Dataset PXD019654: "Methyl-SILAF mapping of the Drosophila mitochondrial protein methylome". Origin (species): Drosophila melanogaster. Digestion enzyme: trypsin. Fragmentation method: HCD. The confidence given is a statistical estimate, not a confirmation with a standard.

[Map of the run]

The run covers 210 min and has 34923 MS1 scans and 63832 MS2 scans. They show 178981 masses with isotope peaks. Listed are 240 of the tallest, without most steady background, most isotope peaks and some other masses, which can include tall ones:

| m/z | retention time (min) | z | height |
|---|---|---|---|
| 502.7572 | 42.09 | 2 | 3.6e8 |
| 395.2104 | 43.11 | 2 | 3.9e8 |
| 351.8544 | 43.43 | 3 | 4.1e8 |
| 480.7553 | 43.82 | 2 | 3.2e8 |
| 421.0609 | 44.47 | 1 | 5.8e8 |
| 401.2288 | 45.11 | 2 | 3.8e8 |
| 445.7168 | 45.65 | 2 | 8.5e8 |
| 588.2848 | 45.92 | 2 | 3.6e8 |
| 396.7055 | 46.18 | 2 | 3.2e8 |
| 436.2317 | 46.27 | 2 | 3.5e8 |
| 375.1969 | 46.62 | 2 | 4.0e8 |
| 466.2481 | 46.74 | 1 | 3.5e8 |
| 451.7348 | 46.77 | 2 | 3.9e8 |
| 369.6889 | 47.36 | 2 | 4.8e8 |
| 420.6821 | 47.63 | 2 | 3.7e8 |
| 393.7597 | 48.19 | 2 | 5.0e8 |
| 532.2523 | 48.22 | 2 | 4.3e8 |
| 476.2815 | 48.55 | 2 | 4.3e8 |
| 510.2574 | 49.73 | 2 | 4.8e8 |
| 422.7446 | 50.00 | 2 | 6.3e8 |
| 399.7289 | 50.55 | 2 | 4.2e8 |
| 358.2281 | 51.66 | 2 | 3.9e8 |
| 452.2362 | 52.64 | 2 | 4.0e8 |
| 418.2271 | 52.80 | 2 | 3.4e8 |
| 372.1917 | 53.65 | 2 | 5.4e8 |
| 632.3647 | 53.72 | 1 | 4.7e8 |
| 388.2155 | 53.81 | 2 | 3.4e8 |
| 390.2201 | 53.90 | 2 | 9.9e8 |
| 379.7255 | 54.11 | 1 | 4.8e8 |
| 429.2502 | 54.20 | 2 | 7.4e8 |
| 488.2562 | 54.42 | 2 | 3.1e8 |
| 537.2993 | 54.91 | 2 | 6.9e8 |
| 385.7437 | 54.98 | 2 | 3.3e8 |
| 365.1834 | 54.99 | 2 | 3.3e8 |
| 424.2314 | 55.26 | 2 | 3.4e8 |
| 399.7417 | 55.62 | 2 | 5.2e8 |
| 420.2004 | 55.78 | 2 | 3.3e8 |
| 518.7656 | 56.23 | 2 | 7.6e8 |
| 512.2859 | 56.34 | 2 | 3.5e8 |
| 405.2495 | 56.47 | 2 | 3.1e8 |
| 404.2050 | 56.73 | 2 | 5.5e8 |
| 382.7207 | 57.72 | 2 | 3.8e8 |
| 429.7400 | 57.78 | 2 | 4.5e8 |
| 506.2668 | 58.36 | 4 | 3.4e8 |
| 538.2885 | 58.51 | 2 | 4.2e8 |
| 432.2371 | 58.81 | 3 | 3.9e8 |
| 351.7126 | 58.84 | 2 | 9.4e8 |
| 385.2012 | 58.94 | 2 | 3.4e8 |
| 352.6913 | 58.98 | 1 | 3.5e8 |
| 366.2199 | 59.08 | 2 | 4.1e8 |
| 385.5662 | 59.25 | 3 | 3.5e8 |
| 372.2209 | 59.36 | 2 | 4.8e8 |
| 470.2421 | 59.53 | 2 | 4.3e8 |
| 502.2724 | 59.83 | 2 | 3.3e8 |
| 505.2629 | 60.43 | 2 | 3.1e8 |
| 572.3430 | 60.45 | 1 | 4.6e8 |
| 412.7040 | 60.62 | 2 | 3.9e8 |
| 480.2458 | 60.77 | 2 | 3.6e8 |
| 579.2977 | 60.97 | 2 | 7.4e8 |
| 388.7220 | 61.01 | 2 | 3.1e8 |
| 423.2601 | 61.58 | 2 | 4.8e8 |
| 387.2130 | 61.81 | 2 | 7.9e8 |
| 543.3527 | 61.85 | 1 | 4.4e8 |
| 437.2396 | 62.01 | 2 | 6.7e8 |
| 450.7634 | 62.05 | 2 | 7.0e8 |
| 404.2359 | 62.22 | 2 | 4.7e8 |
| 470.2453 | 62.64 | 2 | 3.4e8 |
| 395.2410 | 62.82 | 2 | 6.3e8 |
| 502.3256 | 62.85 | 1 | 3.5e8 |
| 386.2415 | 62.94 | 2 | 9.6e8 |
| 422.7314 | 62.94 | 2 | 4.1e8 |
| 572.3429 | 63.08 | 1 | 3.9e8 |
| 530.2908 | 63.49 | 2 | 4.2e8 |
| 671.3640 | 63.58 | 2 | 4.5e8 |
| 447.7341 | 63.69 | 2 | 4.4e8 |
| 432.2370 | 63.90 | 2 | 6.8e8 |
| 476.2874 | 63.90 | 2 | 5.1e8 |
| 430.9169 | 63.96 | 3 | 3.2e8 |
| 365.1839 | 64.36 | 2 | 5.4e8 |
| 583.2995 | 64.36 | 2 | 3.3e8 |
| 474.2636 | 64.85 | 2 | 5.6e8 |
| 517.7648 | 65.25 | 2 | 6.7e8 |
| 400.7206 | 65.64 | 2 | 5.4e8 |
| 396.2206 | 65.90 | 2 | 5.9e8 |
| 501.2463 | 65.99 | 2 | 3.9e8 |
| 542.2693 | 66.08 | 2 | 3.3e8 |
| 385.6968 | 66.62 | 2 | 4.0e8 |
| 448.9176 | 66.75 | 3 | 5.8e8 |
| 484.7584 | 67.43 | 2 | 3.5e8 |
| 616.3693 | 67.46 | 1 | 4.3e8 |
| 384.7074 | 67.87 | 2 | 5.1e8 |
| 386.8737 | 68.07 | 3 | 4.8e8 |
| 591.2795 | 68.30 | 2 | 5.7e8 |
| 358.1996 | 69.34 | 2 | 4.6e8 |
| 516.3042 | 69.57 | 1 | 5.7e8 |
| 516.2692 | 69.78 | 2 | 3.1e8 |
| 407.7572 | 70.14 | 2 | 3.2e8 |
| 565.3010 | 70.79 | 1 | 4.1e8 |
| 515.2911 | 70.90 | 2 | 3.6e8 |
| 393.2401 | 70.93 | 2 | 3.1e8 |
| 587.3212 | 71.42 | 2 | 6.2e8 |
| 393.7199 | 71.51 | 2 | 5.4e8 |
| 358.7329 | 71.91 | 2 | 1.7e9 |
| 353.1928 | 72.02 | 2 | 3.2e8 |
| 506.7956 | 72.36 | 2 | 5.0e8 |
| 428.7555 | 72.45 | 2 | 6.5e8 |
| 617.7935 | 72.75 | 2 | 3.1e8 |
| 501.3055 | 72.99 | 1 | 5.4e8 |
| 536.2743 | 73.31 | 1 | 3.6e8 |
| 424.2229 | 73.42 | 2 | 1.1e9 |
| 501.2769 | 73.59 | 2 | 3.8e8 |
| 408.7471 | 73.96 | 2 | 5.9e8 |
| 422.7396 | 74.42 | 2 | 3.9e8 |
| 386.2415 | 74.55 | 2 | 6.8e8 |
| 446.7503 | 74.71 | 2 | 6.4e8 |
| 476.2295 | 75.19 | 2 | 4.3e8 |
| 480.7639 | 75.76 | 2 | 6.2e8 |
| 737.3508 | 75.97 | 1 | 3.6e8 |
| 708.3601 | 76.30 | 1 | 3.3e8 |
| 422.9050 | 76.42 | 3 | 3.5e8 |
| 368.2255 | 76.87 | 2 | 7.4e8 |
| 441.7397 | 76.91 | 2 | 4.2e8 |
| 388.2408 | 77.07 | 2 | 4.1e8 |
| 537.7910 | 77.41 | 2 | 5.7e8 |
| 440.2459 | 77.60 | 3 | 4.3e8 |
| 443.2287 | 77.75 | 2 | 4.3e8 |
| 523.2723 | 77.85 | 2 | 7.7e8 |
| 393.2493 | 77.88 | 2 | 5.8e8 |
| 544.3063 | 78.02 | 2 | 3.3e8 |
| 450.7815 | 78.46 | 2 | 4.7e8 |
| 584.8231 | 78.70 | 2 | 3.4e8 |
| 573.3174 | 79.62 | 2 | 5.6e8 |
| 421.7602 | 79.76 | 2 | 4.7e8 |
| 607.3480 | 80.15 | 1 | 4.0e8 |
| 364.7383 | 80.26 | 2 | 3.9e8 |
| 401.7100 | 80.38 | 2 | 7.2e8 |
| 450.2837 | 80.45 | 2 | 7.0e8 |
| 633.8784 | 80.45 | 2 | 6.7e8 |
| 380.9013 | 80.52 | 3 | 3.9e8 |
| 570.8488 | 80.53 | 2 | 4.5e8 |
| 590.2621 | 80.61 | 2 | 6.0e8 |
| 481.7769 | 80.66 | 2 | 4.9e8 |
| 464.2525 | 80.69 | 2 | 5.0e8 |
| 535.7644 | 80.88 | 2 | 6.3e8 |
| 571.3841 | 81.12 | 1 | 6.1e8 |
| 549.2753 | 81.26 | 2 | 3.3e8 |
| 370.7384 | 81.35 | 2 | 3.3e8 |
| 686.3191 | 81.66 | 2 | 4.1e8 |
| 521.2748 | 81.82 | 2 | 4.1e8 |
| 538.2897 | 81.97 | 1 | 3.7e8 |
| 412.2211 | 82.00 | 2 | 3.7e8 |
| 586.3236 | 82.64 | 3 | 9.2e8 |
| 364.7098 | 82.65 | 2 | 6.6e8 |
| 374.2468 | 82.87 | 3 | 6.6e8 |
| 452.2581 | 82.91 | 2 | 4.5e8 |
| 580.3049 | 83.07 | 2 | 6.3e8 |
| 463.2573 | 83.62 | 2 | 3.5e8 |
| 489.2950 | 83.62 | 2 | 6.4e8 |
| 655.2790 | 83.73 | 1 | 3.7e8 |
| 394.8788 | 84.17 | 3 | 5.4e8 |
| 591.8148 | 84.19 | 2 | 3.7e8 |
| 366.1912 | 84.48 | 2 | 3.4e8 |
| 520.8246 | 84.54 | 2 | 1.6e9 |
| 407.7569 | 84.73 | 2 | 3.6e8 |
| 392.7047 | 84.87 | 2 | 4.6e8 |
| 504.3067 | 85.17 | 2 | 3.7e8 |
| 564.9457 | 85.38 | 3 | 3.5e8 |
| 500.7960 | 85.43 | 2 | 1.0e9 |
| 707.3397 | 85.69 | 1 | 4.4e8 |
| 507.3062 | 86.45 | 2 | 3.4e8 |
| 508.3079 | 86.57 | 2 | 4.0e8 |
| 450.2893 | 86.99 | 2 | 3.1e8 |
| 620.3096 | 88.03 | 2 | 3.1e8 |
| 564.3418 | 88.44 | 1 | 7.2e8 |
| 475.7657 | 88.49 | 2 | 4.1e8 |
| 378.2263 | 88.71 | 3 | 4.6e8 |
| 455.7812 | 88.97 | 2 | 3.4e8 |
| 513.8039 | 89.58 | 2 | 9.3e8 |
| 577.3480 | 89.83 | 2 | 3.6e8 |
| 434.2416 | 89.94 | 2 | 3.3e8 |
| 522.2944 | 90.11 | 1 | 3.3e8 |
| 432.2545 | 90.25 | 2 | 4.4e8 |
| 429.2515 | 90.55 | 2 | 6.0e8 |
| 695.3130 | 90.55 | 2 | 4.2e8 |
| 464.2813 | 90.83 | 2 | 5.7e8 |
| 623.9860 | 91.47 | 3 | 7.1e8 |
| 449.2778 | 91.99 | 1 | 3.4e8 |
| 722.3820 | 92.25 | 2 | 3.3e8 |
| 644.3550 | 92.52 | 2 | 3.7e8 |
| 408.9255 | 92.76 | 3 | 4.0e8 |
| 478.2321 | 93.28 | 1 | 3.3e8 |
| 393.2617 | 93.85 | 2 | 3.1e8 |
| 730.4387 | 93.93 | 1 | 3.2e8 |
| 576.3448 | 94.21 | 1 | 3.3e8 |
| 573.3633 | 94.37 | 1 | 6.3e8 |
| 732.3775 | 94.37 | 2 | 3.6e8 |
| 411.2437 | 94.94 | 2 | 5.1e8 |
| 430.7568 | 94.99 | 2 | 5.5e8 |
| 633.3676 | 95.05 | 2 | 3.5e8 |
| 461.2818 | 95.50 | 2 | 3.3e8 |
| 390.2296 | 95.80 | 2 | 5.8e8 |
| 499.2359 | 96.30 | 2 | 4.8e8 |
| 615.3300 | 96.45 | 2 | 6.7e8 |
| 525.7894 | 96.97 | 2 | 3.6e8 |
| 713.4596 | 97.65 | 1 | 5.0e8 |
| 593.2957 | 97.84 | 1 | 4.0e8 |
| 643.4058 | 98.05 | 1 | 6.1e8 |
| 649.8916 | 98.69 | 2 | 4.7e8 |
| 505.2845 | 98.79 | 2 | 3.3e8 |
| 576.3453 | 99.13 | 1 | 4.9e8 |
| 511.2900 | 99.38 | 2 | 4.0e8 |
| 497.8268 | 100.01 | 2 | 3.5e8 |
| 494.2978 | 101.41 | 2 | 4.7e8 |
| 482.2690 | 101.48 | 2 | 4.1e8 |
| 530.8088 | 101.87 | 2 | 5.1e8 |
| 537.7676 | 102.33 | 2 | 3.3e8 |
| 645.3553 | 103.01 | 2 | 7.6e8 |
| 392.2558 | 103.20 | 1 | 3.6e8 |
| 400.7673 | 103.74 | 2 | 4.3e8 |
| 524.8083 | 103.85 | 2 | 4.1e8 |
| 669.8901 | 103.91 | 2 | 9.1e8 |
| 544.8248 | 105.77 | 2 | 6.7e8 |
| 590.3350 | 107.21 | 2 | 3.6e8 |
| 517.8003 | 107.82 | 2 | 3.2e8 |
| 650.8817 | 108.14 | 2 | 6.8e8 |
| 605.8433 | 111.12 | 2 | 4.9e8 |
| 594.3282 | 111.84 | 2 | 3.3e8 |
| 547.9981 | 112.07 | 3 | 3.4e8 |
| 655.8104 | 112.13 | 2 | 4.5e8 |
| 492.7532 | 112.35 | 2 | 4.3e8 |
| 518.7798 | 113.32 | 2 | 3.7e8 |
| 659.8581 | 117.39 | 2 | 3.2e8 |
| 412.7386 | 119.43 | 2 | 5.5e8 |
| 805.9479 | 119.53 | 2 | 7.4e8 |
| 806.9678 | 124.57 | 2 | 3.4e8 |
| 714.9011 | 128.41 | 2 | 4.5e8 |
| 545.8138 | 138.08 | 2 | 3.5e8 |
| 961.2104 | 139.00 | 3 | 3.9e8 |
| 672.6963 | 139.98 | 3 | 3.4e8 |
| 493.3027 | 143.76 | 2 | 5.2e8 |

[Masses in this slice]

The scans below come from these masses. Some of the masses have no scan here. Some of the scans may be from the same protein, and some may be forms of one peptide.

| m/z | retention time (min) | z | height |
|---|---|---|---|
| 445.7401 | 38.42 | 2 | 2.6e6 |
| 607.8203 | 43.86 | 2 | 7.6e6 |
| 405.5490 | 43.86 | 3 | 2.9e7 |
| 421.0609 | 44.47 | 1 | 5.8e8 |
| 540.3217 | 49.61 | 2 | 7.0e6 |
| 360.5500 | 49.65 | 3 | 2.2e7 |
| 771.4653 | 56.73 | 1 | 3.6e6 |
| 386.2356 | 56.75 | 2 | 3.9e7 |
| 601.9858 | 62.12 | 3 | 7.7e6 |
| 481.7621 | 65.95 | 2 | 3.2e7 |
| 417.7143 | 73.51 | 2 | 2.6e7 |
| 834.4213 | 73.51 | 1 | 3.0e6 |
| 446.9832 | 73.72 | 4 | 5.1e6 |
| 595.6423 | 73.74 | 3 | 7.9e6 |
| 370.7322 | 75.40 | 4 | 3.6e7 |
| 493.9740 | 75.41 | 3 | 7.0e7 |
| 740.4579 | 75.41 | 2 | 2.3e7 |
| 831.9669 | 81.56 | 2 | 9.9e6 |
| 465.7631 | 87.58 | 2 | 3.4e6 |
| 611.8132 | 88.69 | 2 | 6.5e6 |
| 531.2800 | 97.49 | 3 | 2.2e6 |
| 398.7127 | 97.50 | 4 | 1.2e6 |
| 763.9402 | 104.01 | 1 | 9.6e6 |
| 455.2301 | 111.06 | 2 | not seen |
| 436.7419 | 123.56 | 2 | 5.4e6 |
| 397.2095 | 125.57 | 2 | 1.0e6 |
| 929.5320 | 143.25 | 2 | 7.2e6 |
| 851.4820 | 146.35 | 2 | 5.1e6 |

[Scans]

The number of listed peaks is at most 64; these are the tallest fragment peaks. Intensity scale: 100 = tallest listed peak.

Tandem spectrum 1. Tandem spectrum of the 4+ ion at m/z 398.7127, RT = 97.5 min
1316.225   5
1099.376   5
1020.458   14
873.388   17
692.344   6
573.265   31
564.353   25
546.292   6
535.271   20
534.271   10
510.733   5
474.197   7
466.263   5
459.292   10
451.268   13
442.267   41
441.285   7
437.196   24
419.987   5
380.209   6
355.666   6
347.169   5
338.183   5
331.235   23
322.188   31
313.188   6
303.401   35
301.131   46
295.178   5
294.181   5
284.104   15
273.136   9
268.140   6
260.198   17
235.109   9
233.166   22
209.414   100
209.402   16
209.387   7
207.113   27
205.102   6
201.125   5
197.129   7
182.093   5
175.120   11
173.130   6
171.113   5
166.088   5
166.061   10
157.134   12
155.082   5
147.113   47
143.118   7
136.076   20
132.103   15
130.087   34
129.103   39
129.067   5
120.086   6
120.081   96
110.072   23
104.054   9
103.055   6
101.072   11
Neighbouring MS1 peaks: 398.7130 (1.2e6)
Best hit: YHVDRSDFLQALK [0.99]
Source protein: MICOS complex subunit Mic60 (Mitofilin, P91928)
Interpreted peaks: 101.07 Q immonium | 110.07 H immonium | 120.08 F immonium | 129.10 y1-H2O | 130.09 y1-NH3 | 136.08 Y immonium | 147.11 y1 | 260.20 y2 | 273.14 a2 | 301.13 b2 | 313.19 int(LQA) | 331.24 y3 | 437.20 b7++ | 441.29 y4-H2O | 442.27 y4-NH3 | 459.29 y4 | 474.20 int(DRSD) | 510.73 b8++ | 873.39 b7 | 1020.46 b8

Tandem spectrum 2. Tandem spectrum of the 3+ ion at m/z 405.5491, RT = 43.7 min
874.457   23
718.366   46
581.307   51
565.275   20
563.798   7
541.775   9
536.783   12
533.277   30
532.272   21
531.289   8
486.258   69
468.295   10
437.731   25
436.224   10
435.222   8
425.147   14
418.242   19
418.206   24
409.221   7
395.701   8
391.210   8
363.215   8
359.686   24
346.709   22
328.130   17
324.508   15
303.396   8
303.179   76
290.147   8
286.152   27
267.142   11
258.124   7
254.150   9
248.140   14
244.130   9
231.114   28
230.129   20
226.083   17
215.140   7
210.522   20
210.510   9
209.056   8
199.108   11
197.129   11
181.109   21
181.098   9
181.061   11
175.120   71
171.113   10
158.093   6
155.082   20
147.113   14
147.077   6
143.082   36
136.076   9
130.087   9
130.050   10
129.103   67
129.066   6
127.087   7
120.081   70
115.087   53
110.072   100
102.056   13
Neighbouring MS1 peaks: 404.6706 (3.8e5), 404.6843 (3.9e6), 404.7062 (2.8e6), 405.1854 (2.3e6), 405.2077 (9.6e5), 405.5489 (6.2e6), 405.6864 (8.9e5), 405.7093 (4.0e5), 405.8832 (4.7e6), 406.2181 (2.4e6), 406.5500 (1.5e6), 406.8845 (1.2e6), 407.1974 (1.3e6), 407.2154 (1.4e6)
Best hit: AATPGVHYKDR [0.99]
Source protein: MICOS complex subunit Mic60 (Mitofilin, P91928)
Interpreted peaks: 110.07 H immonium | 115.09 a2 | 127.09 int(PG-CO) | 136.08 Y immonium | 143.08 b2 | 155.08 int(PG) | 158.09 y1-NH3 | 171.11 int(TP-CO) | 175.12 y1 | 181.10 int(TP-H2O) | 199.11 int(TP) | 244.13 b3 | 254.15 int(PGV) | 290.15 y2 | 324.51 y8+++ | 359.69 y5++ | 391.21 int(PGVH) | 409.22 y6++ | 418.24 y3 | 437.73 y7++ | 486.26 y8++ | 536.78 y9++ | 581.31 y4 | 718.37 y5 | 874.46 y7

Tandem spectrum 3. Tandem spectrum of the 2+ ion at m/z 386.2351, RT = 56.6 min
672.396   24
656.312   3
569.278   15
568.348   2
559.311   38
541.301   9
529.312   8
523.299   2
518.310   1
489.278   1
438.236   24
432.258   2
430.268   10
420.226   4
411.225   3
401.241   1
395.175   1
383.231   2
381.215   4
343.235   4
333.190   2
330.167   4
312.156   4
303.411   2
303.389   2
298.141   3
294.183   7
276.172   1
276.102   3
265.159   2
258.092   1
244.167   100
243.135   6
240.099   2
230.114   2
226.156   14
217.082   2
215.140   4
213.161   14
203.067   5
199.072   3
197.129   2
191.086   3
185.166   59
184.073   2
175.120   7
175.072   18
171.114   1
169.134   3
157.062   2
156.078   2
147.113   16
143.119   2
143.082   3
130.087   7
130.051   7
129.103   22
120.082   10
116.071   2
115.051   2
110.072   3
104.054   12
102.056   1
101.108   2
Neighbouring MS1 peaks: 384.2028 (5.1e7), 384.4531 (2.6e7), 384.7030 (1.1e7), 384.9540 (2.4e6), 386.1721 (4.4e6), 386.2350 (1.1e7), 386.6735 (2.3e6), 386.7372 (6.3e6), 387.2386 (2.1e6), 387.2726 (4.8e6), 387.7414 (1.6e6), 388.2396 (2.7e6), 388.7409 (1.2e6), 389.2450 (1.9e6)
Best hit: VLESVPK [0.99]
Source protein: MICOS complex subunit Mic60 (Mitofilin, P91928)
Interpreted peaks: 101.11 K immonium | 102.06 E immonium | 129.10 y1-H2O | 130.09 y1-NH3 | 147.11 y1 | 169.13 int(VP-CO) | 185.17 a2 | 197.13 int(VP) | 199.07 int(ES-H2O) | 213.16 b2 | 215.14 int(LE-CO) | 217.08 int(ES) | 226.16 y2-H2O | 243.14 int(LE) | 244.17 y2 | 312.16 int(LES-H2O) | 330.17 int(LES) | 343.24 y3 | 411.23 b4-H2O | 430.27 y4 | 541.30 y5-H2O | 559.31 y5 | 672.40 y6

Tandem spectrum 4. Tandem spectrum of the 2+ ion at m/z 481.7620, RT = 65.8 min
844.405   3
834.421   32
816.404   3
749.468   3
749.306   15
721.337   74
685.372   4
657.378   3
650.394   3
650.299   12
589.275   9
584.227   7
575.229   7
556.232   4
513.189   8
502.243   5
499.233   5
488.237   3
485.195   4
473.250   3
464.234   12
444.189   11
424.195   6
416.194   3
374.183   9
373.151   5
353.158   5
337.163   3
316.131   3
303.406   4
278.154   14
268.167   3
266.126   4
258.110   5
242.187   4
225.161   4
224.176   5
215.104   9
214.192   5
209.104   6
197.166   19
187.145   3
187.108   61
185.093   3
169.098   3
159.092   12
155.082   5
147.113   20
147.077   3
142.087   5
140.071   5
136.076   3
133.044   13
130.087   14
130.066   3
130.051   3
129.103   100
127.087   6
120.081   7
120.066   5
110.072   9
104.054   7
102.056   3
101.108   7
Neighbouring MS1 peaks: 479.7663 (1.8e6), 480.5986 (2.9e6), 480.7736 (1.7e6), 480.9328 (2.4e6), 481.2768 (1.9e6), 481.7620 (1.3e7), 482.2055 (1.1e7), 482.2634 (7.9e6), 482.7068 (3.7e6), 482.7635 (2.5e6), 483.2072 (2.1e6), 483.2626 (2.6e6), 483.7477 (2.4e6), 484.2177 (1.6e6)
Best hit: KIAGEWMK [0.99]
Source protein: MICOS complex subunit Mic60 (Mitofilin, P91928)
Interpreted peaks: 101.11 a1 | 102.06 E immonium | 104.05 M immonium | 129.10 y1-H2O | 130.09 y1-NH3 | 147.11 y1 | 159.09 W immonium | 214.19 a2 | 224.18 b2-H2O | 225.16 b2-NH3 | 242.19 b2 | 258.11 int(AGE) | 278.15 y2 | 373.15 int(GEW) | 444.19 int(AGEW) | 464.23 y3 | 473.25 precursor-NH3++ | 650.30 y5 | 657.38 a6 | 685.37 b6 | 721.34 y6 | 816.40 b7 | 834.42 y7

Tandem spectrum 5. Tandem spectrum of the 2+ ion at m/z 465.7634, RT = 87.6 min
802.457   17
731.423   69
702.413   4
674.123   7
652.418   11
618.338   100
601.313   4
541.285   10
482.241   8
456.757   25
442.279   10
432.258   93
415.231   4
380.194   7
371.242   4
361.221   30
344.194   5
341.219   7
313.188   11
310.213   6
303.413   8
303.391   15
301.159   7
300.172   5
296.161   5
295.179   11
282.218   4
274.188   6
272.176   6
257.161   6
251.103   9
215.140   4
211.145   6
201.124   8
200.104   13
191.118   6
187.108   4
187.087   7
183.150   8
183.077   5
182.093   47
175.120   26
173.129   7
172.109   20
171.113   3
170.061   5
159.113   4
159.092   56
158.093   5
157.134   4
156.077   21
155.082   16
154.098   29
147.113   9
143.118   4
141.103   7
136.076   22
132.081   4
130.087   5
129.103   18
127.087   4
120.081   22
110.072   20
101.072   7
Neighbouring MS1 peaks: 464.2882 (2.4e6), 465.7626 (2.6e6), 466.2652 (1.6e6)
Best hit: QALWASVR [0.99]
Source protein: MICOS complex subunit Mic60 (Mitofilin, P91928)
Interpreted peaks: 101.07 a1 | 158.09 y1-NH3 | 159.09 W immonium | 159.11 int(SV-CO) | 172.11 a2 | 175.12 y1 | 182.09 b2-H2O | 183.08 b2-NH3 | 187.11 int(SV) | 200.10 b2 | 257.16 y2-NH3 | 272.18 int(LW-CO) | 274.19 y2 | 295.18 b3-H2O | 296.16 b3-NH3 | 300.17 int(LW) | 301.16 y5-NH3++ | 313.19 b3 | 344.19 y3-NH3 | 361.22 y3 | 415.23 y4-NH3 | 432.26 y4 | 456.76 precursor-H2O++ | 482.24 b4-NH3 | 601.31 y5-NH3 | 618.34 y5 | 731.42 y6 | 802.46 y7

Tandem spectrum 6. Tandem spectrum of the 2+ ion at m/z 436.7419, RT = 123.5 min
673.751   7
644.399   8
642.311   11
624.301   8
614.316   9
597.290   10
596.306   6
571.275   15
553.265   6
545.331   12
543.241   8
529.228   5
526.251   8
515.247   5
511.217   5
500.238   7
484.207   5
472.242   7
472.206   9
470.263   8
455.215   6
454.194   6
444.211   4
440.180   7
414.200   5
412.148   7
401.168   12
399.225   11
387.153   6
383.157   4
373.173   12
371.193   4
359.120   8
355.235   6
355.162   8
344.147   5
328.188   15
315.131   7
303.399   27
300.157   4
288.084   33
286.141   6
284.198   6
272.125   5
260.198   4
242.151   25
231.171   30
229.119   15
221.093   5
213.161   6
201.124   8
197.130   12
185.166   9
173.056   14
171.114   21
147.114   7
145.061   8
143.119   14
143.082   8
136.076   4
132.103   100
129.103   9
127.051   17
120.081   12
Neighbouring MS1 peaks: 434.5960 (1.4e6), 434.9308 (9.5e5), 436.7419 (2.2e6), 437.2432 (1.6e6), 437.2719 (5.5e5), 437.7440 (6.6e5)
Best hit: GDDLVAAVL [0.99]
Source protein: MICOS complex subunit Mic60 (Mitofilin, P91928)
Interpreted peaks: 132.10 y1 | 145.06 a2 | 173.06 b2 | 213.16 y2-H2O | 231.17 y2 | 242.15 int(VAA) | 284.20 y3-H2O | 288.08 b3 | 328.19 int(DLV) | 344.15 int(DDL) | 355.24 y4-H2O | 373.17 a4 | 383.16 b4-H2O | 399.23 int(DLVA) | 401.17 b4 | 472.24 a5 | 500.24 b5 | 553.27 b6-H2O | 571.28 b6 | 614.32 a7 | 624.30 b7-H2O | 642.31 b7

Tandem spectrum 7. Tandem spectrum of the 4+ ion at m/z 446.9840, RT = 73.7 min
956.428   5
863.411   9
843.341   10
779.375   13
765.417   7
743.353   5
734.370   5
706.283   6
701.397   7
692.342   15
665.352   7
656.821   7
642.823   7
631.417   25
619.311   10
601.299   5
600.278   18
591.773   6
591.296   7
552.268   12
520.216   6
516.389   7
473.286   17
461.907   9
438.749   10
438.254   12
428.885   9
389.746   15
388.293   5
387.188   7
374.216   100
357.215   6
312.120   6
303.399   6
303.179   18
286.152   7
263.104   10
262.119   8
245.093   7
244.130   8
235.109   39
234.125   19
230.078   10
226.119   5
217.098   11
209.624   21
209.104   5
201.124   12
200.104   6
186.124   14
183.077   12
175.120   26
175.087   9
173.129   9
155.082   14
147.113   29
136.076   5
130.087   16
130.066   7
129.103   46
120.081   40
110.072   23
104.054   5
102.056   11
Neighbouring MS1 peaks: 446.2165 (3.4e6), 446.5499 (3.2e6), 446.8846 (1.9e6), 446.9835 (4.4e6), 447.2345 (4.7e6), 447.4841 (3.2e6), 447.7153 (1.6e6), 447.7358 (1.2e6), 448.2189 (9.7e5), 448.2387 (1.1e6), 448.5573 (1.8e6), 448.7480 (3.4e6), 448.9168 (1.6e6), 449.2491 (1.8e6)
Best hit: (pyro)-QAEAHADHIKDIVAQR [0.99]
Source protein: MICOS complex subunit Mic60 (Mitofilin, P91928)
Interpreted peaks: 102.06 E immonium | 110.07 H immonium | 155.08 a2 | 175.12 y1 | 183.08 b2 | 286.15 y2-NH3 | 303.18 y2 | 312.12 b3 | 357.22 int(IKD) | 374.22 y3 | 473.29 y4 | 520.22 b5 | 600.28 b11++ | 656.82 b12++ | 701.40 y6 | 706.28 b7 | 843.34 b8 | 956.43 b9

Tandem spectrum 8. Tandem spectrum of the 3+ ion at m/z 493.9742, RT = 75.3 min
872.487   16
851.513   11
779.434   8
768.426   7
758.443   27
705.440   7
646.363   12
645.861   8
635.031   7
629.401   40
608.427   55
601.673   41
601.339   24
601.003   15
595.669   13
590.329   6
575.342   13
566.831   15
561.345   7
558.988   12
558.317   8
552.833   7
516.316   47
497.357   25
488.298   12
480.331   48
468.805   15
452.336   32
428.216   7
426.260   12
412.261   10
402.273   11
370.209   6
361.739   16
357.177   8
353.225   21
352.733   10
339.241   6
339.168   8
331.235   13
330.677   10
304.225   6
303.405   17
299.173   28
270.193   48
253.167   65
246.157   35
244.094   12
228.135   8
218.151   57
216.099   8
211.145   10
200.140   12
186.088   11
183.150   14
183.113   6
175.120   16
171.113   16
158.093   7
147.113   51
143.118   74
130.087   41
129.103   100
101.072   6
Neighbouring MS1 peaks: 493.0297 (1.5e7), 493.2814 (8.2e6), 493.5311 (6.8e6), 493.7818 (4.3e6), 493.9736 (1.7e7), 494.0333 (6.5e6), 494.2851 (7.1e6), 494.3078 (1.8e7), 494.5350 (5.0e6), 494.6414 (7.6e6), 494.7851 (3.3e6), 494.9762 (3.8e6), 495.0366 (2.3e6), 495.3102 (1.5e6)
Best hit: LRPLKNEINAIAK [0.99]
Source protein: MICOS complex subunit Mic60 (Mitofilin, P91928)
Interpreted peaks: 129.10 y1-H2O | 130.09 y1-NH3 | 147.11 y1 | 158.09 int(NA-CO) | 175.12 b3-H2O++ | 183.15 int(PL-CO) | 186.09 int(NA) | 200.14 y2-H2O | 211.15 int(PL) | 216.10 int(NE-CO) | 218.15 y2 | 228.14 int(IN) | 244.09 int(NE) | 253.17 b2-NH3 | 270.19 b2 | 299.17 int(INA) | 331.24 y3 | 339.17 int(NEI-H2O) | 339.24 int(PLK) | 352.73 b6-H2O++ | 353.23 b6-NH3++ | 357.18 int(NEI) | 361.74 b6++ | 370.21 int(NAIA) | 402.27 y4 | 426.26 b7++ | 428.22 int(EINA) | 452.34 a4 | 480.33 b4 | 488.30 precursor-NH3+++ | 516.32 y5 | 566.83 b10-NH3++ | 575.34 b10++ | 608.43 b5 | 629.40 y6 | 705.44 b6-NH3 | 758.44 y7 | 851.51 b7 | 872.49 y8

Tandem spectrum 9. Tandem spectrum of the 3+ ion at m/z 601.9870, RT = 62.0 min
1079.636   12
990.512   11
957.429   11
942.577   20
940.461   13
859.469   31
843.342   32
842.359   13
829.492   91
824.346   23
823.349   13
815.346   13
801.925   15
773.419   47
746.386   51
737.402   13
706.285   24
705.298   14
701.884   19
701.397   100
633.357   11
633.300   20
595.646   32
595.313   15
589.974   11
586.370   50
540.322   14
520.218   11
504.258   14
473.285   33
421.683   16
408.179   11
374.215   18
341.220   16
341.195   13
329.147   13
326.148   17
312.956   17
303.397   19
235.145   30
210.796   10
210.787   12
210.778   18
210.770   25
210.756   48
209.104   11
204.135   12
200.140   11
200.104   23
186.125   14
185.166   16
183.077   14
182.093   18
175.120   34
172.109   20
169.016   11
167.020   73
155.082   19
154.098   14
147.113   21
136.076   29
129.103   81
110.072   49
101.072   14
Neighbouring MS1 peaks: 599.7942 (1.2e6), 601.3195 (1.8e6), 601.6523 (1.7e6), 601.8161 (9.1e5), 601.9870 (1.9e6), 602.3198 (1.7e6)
Best hit: QAEAHADHIKDIVAQR at M+2 [0.99]
Source protein: MICOS complex subunit Mic60 (Mitofilin, P91928)
Interpreted peaks: 101.07 a1 | 110.07 H immonium | 172.11 a2 | 175.12 y1 | 182.09 b2-H2O | 183.08 b2-NH3 | 200.10 b2 | 209.10 int(AH) | 329.15 b3 | 374.22 y3 | 421.68 b8-H2O++ | 473.29 y4 | 520.22 b5-NH3 | 540.32 y9++ | 586.37 y5 | 595.31 precursor-H2O+++ | 595.65 precursor-NH3+++ | 633.36 y11++ | 701.40 y6 | 701.88 y12++ | 705.30 b7-H2O | 706.29 b7-NH3 | 737.40 y13++ | 801.93 y14++ | 829.49 y7 | 842.36 b8-H2O | 843.34 b8-NH3 | 942.58 y8 | 1079.64 y9

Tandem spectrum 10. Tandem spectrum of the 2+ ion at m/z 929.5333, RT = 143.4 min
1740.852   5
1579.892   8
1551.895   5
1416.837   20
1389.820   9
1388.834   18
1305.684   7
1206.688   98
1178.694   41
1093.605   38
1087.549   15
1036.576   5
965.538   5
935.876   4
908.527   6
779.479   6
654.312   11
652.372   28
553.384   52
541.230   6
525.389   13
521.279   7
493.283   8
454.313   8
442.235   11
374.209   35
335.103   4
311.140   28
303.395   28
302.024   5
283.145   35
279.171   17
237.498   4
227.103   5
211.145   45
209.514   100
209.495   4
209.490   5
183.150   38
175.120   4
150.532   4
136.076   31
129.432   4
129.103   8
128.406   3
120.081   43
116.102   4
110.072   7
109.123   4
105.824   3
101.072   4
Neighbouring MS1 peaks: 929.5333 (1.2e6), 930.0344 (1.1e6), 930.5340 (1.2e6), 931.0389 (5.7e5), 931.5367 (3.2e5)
Best hit: RLALVPEEGAGLPIYFL [0.99]
Source protein: MICOS complex subunit Mic60 (Mitofilin, P91928)
Interpreted peaks: 120.08 F immonium | 136.08 Y immonium | 183.15 int(LP-CO) | 211.15 int(LP) | 227.10 int(PE) | 279.17 y2 | 283.15 int(YF-CO) | 311.14 int(YF) | 374.21 int(PIY) | 442.24 y3 | 454.31 b4 | 521.28 int(PIYF) | 525.39 a5 | 541.23 int(PEEGAG) | 553.38 b5 | 652.37 y5 | 779.48 b7 | 908.53 b8 | 965.54 b9 | 1036.58 b10 | 1093.61 b11 | 1178.69 a12 | 1206.69 b12 | 1305.68 y12 | 1388.83 a14 | 1416.84 b14 | 1551.90 a15 | 1579.89 b15

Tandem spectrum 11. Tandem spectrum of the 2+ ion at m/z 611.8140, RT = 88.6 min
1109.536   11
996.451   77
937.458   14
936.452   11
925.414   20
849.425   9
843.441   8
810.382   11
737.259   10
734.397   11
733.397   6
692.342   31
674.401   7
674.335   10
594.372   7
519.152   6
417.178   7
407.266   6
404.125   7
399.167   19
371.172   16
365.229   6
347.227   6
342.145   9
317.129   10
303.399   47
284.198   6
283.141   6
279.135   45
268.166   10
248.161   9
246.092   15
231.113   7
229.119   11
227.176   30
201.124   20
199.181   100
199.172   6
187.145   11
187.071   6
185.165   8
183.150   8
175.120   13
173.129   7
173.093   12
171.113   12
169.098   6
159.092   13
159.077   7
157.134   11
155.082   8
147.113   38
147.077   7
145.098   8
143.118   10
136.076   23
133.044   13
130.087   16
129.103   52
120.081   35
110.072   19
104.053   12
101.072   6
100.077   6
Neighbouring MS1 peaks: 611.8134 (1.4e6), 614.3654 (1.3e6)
Best hit: IIADC(cam)QDFIK [0.99]
Source protein: Mitochondrial chaperone BCS1 (CG4908, Q1EHJ2)
Interpreted peaks: 101.07 Q immonium | 120.08 F immonium | 129.10 y1-H2O | 130.09 y1-NH3 | 133.04 C(cam) immonium | 147.11 y1 | 199.18 a2 | 227.18 b2 | 404.13 int(DC(cam)Q) | 407.27 y3 | 519.15 int(DC(cam)QD) | 810.38 y6 | 925.41 y7 | 996.45 y8 | 1109.54 y9

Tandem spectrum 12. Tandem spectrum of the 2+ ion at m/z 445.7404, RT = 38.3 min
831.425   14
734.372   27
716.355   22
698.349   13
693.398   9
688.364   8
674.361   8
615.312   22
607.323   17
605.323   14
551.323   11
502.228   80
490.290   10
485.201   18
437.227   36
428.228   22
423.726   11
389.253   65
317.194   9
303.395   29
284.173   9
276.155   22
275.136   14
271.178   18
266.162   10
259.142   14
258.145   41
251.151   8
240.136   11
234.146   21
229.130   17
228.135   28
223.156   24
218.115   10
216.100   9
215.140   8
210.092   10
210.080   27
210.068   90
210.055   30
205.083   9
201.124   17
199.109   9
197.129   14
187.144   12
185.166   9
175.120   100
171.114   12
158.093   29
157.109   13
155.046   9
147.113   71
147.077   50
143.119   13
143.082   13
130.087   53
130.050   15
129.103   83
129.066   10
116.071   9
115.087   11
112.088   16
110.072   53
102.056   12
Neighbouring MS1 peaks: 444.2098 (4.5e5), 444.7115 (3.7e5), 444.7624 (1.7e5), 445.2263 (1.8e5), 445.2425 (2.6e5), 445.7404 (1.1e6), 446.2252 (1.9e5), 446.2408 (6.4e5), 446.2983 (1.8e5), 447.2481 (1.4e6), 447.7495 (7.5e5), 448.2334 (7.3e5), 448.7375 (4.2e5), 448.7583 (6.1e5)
Best hit: RETDLTR [0.98]
Source protein: MICOS complex subunit Mic60 (Mitofilin, P91928)
Interpreted peaks: 102.06 E immonium | 112.09 R-NH3 immonium | 157.11 y1-H2O | 158.09 y1-NH3 | 175.12 y1 | 259.14 y2-NH3 | 389.25 y3 | 437.23 precursor-NH3++ | 485.20 b4-NH3 | 502.23 b4 | 605.32 y5 | 615.31 b5 | 688.36 a6 | 698.35 b6-H2O | 716.36 b6 | 734.37 y6

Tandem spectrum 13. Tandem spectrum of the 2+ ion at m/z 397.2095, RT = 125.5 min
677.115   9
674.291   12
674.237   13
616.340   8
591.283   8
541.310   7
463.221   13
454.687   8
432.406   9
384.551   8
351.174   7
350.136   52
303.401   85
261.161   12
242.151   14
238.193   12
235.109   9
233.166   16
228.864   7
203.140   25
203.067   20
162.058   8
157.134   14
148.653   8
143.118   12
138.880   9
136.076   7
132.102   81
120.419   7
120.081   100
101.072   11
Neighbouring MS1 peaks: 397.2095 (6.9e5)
Best hit: SDFLQAL [0.95]
Source protein: MICOS complex subunit Mic60 (Mitofilin, P91928)
Interpreted peaks: 101.07 Q immonium | 120.08 F immonium | 132.10 y1 | 203.07 b2 | 203.14 y2 | 233.17 int(FL-CO) | 242.15 int(LQ) | 261.16 int(FL) | 350.14 b3 | 463.22 b4 | 591.28 b5

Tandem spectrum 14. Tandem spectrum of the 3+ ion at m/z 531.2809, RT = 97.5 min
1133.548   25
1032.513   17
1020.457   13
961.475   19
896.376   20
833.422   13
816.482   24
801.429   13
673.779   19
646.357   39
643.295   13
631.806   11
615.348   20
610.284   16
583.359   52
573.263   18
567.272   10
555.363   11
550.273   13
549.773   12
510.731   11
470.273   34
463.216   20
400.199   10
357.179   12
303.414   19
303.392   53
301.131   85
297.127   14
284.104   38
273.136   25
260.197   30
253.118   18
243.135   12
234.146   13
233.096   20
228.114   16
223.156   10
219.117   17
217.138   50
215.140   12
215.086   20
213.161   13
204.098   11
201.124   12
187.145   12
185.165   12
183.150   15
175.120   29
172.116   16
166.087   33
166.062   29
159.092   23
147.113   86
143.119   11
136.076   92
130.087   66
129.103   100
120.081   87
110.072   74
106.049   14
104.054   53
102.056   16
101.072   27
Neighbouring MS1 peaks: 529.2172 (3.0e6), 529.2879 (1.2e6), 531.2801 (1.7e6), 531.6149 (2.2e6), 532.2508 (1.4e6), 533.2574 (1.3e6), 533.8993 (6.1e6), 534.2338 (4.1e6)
Same neutral mass as scan 1, at another charge and at about the same time. Recurring here: scan 1's b2, b8, b8++, y1 and y2.
Best hit: YHVDRSDFLQALK [0.99]
Source protein: MICOS complex subunit Mic60 (Mitofilin, P91928)
Interpreted peaks: 101.07 Q immonium | 110.07 H immonium | 120.08 F immonium | 129.10 y1-H2O | 130.09 y1-NH3 | 136.08 Y immonium | 147.11 y1 | 260.20 y2 | 273.14 a2 | 301.13 b2 | 400.20 b3 | 510.73 b8++ | 567.27 b9++ | 646.36 y11++ | 1020.46 b8 | 1133.55 b9

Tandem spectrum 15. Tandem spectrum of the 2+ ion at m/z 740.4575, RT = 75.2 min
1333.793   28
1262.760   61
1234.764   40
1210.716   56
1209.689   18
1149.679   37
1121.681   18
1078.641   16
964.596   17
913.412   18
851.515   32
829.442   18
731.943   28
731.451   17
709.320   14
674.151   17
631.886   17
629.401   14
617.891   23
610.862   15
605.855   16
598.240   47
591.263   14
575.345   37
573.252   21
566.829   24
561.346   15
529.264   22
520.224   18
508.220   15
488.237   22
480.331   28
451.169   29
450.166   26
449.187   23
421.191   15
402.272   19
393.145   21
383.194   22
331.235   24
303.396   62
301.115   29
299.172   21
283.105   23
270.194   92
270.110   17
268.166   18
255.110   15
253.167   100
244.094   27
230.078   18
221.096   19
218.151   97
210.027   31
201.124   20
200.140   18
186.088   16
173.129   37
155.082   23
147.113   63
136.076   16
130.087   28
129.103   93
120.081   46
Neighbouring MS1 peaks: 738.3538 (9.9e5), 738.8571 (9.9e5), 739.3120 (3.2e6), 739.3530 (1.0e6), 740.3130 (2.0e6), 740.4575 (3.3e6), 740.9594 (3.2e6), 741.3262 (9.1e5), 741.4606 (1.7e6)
The same neutral mass as scan 8, in a different charge state and at about the same time. The peaks in common include that scan's b4, b7, b10++, y1, y2, y3, y4 and y6.
Best hit: LRPLKNEINAIAK [0.99]
Source protein: MICOS complex subunit Mic60 (Mitofilin, P91928)
Interpreted peaks: 129.10 y1-H2O | 130.09 y1-NH3 | 147.11 y1 | 186.09 int(NA) | 200.14 y2-H2O | 201.12 y2-NH3 | 218.15 y2 | 244.09 int(NE) | 253.17 b2-NH3 | 270.19 b2 | 299.17 int(INA) | 331.24 y3 | 402.27 y4 | 480.33 b4 | 566.83 b10-NH3++ | 575.35 b10++ | 629.40 y6 | 631.89 b11++ | 731.45 precursor-H2O++ | 731.94 precursor-NH3++ | 851.52 b7 | 964.60 b8 | 1078.64 b9 | 1121.68 a10 | 1149.68 b10 | 1210.72 y11 | 1234.76 a11 | 1262.76 b11 | 1333.79 b12

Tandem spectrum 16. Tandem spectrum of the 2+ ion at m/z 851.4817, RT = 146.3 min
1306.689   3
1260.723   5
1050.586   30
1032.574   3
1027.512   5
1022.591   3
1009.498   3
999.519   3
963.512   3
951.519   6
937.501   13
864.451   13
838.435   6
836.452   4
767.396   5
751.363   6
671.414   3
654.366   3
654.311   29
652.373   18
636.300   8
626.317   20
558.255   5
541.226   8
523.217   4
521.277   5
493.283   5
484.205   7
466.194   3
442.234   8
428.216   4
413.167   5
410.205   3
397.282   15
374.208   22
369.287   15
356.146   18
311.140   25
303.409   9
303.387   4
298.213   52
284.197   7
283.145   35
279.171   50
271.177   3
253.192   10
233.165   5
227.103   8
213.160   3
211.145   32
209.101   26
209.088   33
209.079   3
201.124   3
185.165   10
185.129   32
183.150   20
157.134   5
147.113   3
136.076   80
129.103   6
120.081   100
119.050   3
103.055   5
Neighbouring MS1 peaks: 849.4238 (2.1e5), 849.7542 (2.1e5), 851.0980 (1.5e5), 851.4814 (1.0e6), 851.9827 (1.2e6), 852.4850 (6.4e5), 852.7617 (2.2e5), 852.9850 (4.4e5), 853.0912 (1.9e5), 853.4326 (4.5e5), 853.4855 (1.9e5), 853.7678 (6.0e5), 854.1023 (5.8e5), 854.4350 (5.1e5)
Compared with scan 10, the neutral mass is about 156.10 Da lighter. Shared peaks include scan 10's y2, y3 and y5. Shifted by that mass: scan 10's b4 to 298.21 (b3 here), b5 to 397.28 (b4 here), b11 to 937.50 (b10 here), b12 to 1050.59 (b11 here), b14 to 1260.72 (b13 here).
Best hit: LALVPEEGAGLPIYFL [0.90]
Source protein: MICOS complex subunit Mic60 (Mitofilin, P91928)
Interpreted peaks: 120.08 F immonium | 136.08 Y immonium | 157.13 a2 | 183.15 int(LP-CO) | 185.13 b2 | 185.17 int(LV-CO) | 211.15 int(LP) | 213.16 int(LV) | 227.10 int(PE) | 279.17 y2 | 283.15 int(YF-CO) | 284.20 int(ALV) | 298.21 b3 | 311.14 int(YF) | 356.15 int(PEE) | 369.29 a4 | 374.21 int(PIY) | 397.28 b4 | 413.17 int(PEEG) | 442.23 y3 | 484.21 int(PEEGA) | 521.28 int(PIYF) | 541.23 int(PEEGAG) | 652.37 y5 | 937.50 b10 | 1022.59 a11 | 1032.57 b11-H2O | 1050.59 b11 | 1260.72 b13

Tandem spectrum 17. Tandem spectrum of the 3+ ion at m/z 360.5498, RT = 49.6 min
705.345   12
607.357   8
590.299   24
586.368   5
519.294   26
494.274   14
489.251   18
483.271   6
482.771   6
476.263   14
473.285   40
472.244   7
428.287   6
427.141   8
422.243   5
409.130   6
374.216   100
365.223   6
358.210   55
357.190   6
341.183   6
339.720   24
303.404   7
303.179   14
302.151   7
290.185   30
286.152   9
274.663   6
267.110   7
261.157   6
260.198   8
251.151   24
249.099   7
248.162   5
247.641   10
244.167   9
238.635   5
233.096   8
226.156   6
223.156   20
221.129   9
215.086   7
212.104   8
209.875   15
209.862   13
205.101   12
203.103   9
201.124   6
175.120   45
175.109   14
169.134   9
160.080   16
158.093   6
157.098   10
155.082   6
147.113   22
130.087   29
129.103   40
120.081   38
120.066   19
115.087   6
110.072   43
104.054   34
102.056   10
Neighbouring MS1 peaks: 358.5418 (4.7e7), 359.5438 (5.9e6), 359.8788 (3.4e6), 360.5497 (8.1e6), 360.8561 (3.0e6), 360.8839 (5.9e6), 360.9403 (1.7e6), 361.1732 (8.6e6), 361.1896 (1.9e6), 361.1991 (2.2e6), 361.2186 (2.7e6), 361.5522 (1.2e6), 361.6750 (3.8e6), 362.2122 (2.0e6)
Compared with scan 7, this peptide measures about 705.28 Da lighter. Shared peaks include scan 7's y1, y2, y3 and y4. Shifted by that mass, divided by the ion's charge: scan 7's b9 to 251.15 (b2 here), b11++ to 247.64 (b4++ here).
Best hit: HIKDIVAQR [0.99]
Source protein: MICOS complex subunit Mic60 (Mitofilin, P91928)
Interpreted peaks: 110.07 H immonium | 158.09 y1-NH3 | 175.12 y1 | 223.16 a2 | 238.64 b4-H2O++ | 247.64 b4++ | 251.15 b2 | 286.15 y2-NH3 | 303.18 y2 | 357.19 y3-NH3 | 374.22 y3 | 473.29 y4 | 476.26 b4-H2O | 494.27 b4 | 586.37 y5 | 607.36 b5

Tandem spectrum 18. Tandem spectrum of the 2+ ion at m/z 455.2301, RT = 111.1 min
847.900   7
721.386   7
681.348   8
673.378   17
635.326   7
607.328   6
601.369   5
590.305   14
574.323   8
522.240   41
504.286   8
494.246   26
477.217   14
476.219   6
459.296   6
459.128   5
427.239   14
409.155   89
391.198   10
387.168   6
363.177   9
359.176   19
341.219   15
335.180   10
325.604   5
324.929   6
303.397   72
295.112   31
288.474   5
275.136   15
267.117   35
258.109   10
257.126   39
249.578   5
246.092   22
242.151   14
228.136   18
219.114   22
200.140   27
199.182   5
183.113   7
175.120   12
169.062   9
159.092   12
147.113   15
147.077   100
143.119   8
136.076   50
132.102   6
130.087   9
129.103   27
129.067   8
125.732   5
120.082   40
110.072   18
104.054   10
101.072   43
Best hit: YMNLLQGA [0.98]
Source protein: MICOS complex subunit Mic60 (Mitofilin, P91928)
Interpreted peaks: 101.07 Q immonium | 104.05 M immonium | 129.07 y2-H2O | 136.08 Y immonium | 147.08 y2 | 257.13 y3-H2O | 258.11 y3-NH3 | 267.12 a2 | 275.14 y3 | 295.11 b2 | 341.22 int(NLL) | 359.18 int(MNL) | 409.16 b3 | 494.25 a4 | 522.24 b4 | 607.33 a5 | 635.33 b5

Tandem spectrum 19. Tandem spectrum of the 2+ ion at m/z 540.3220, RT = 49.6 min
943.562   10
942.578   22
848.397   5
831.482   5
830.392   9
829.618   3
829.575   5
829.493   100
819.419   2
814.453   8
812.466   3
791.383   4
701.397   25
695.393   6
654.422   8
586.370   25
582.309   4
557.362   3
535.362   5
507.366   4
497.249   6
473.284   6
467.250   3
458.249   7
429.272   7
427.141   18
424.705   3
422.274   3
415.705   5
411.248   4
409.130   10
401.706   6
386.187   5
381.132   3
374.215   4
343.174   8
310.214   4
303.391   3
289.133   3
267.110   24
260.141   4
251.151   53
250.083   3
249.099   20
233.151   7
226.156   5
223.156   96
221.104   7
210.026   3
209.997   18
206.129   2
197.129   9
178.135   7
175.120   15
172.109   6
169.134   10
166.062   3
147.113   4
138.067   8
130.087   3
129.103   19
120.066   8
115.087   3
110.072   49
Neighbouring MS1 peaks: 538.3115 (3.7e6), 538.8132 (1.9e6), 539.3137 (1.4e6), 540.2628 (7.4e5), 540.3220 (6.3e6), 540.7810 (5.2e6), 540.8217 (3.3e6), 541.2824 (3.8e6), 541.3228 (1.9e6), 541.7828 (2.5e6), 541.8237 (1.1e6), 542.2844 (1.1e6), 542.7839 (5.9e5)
Same neutral mass as scan 17, at another charge and at about the same time. Recurring here: that scan's b2, y1, y3, y4 and y5.
Best hit: HIKDIVAQR [0.99]
Source protein: MICOS complex subunit Mic60 (Mitofilin, P91928)
Interpreted peaks: 110.07 H immonium | 175.12 y1 | 223.16 a2 | 251.15 b2 | 374.22 y3 | 473.28 y4 | 586.37 y5 | 701.40 y6 | 812.47 y7-NH3 | 829.49 y7 | 942.58 y8

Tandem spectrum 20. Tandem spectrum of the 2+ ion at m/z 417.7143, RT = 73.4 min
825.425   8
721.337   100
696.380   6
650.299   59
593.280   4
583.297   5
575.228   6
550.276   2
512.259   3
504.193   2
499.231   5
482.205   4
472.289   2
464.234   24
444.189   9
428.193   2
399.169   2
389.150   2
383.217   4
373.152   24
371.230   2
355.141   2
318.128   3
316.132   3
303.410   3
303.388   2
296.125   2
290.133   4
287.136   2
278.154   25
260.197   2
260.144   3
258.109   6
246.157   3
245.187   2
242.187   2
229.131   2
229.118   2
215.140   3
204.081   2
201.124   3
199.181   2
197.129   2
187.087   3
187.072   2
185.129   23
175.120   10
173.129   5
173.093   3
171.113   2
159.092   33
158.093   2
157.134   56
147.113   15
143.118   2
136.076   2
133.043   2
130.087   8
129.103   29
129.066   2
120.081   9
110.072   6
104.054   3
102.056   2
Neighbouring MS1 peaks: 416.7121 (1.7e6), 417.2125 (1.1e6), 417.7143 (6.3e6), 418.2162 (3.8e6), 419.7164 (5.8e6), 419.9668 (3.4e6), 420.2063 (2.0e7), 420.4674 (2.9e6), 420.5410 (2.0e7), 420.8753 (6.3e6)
Relative to scan 4, the neutral mass is about 128.10 Da lighter. The peaks in common include scan 4's y1, y2, y3, y5 and y6.
Best hit: IAGEWMK [0.99]
Source protein: MICOS complex subunit Mic60 (Mitofilin, P91928)
Interpreted peaks: 102.06 E immonium | 104.05 M immonium | 129.07 int(AG) | 129.10 y1-H2O | 130.09 y1-NH3 | 147.11 y1 | 157.13 a2 | 159.09 W immonium | 185.13 b2 | 187.07 int(GE) | 258.11 int(AGE) | 260.14 y2-H2O | 278.15 y2 | 290.13 int(WM-CO) | 316.13 int(EW) | 318.13 int(WM) | 355.14 int(GEW-H2O) | 373.15 int(GEW) | 444.19 int(AGEW) | 464.23 y3 | 504.19 int(GEWM) | 593.28 y4 | 650.30 y5 | 721.34 y6

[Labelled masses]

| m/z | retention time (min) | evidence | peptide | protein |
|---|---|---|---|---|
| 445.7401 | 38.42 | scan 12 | RETDLTR | Mitofilin |
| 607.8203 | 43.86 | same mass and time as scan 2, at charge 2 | AATPGVHYKDR | Mitofilin |
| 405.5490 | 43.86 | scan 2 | AATPGVHYKDR | Mitofilin |
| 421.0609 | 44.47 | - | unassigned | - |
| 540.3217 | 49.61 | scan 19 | HIKDIVAQR | Mitofilin |
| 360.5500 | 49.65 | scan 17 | HIKDIVAQR | Mitofilin |
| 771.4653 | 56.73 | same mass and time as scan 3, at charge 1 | VLESVPK | Mitofilin |
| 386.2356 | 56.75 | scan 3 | VLESVPK | Mitofilin |
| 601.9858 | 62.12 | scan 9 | QAEAHADHIKDIVAQR at M+2 | Mitofilin |
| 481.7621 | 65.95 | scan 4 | KIAGEWMK | Mitofilin |
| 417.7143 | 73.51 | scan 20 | IAGEWMK | Mitofilin |
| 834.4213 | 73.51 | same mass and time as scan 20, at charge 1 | IAGEWMK | Mitofilin |
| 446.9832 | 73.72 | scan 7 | (pyro)-QAEAHADHIKDIVAQR | Mitofilin |
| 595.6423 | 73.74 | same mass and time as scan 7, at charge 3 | (pyro)-QAEAHADHIKDIVAQR | Mitofilin |
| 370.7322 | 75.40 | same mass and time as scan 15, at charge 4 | LRPLKNEINAIAK | Mitofilin |
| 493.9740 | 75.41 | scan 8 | LRPLKNEINAIAK | Mitofilin |
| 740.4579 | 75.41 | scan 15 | LRPLKNEINAIAK | Mitofilin |
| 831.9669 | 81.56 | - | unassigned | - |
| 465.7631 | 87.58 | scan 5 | QALWASVR | Mitofilin |
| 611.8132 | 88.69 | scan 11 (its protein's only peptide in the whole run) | IIADC(cam)QDFIK | Mitochondrial chaperone BCS1 (Q1EHJ2) (rests on one peptide) |
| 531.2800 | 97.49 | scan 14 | YHVDRSDFLQALK | Mitofilin |
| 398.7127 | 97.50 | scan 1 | YHVDRSDFLQALK | Mitofilin |
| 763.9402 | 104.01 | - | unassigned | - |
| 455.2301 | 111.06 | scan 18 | YMNLLQGA | Mitofilin |
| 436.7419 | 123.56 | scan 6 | GDDLVAAVL | Mitofilin |
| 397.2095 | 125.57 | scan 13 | SDFLQAL | Mitofilin |
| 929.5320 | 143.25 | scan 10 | RLALVPEEGAGLPIYFL | Mitofilin |
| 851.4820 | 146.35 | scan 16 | LALVPEEGAGLPIYFL | Mitofilin |

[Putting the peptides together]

- Scans 1, 2, 3, 4, 5, 6, 7, 8, 9, 10, 12, 13, 14, 15, 16, 17, 18, 19 and 20: 15 peptides of MICOS complex subunit Mic60 (Mitofilin, P91928). These scans cover residues 474-495, 551-582, 586-599, 625-641, 682-702 and 705-712 of its 739 residues.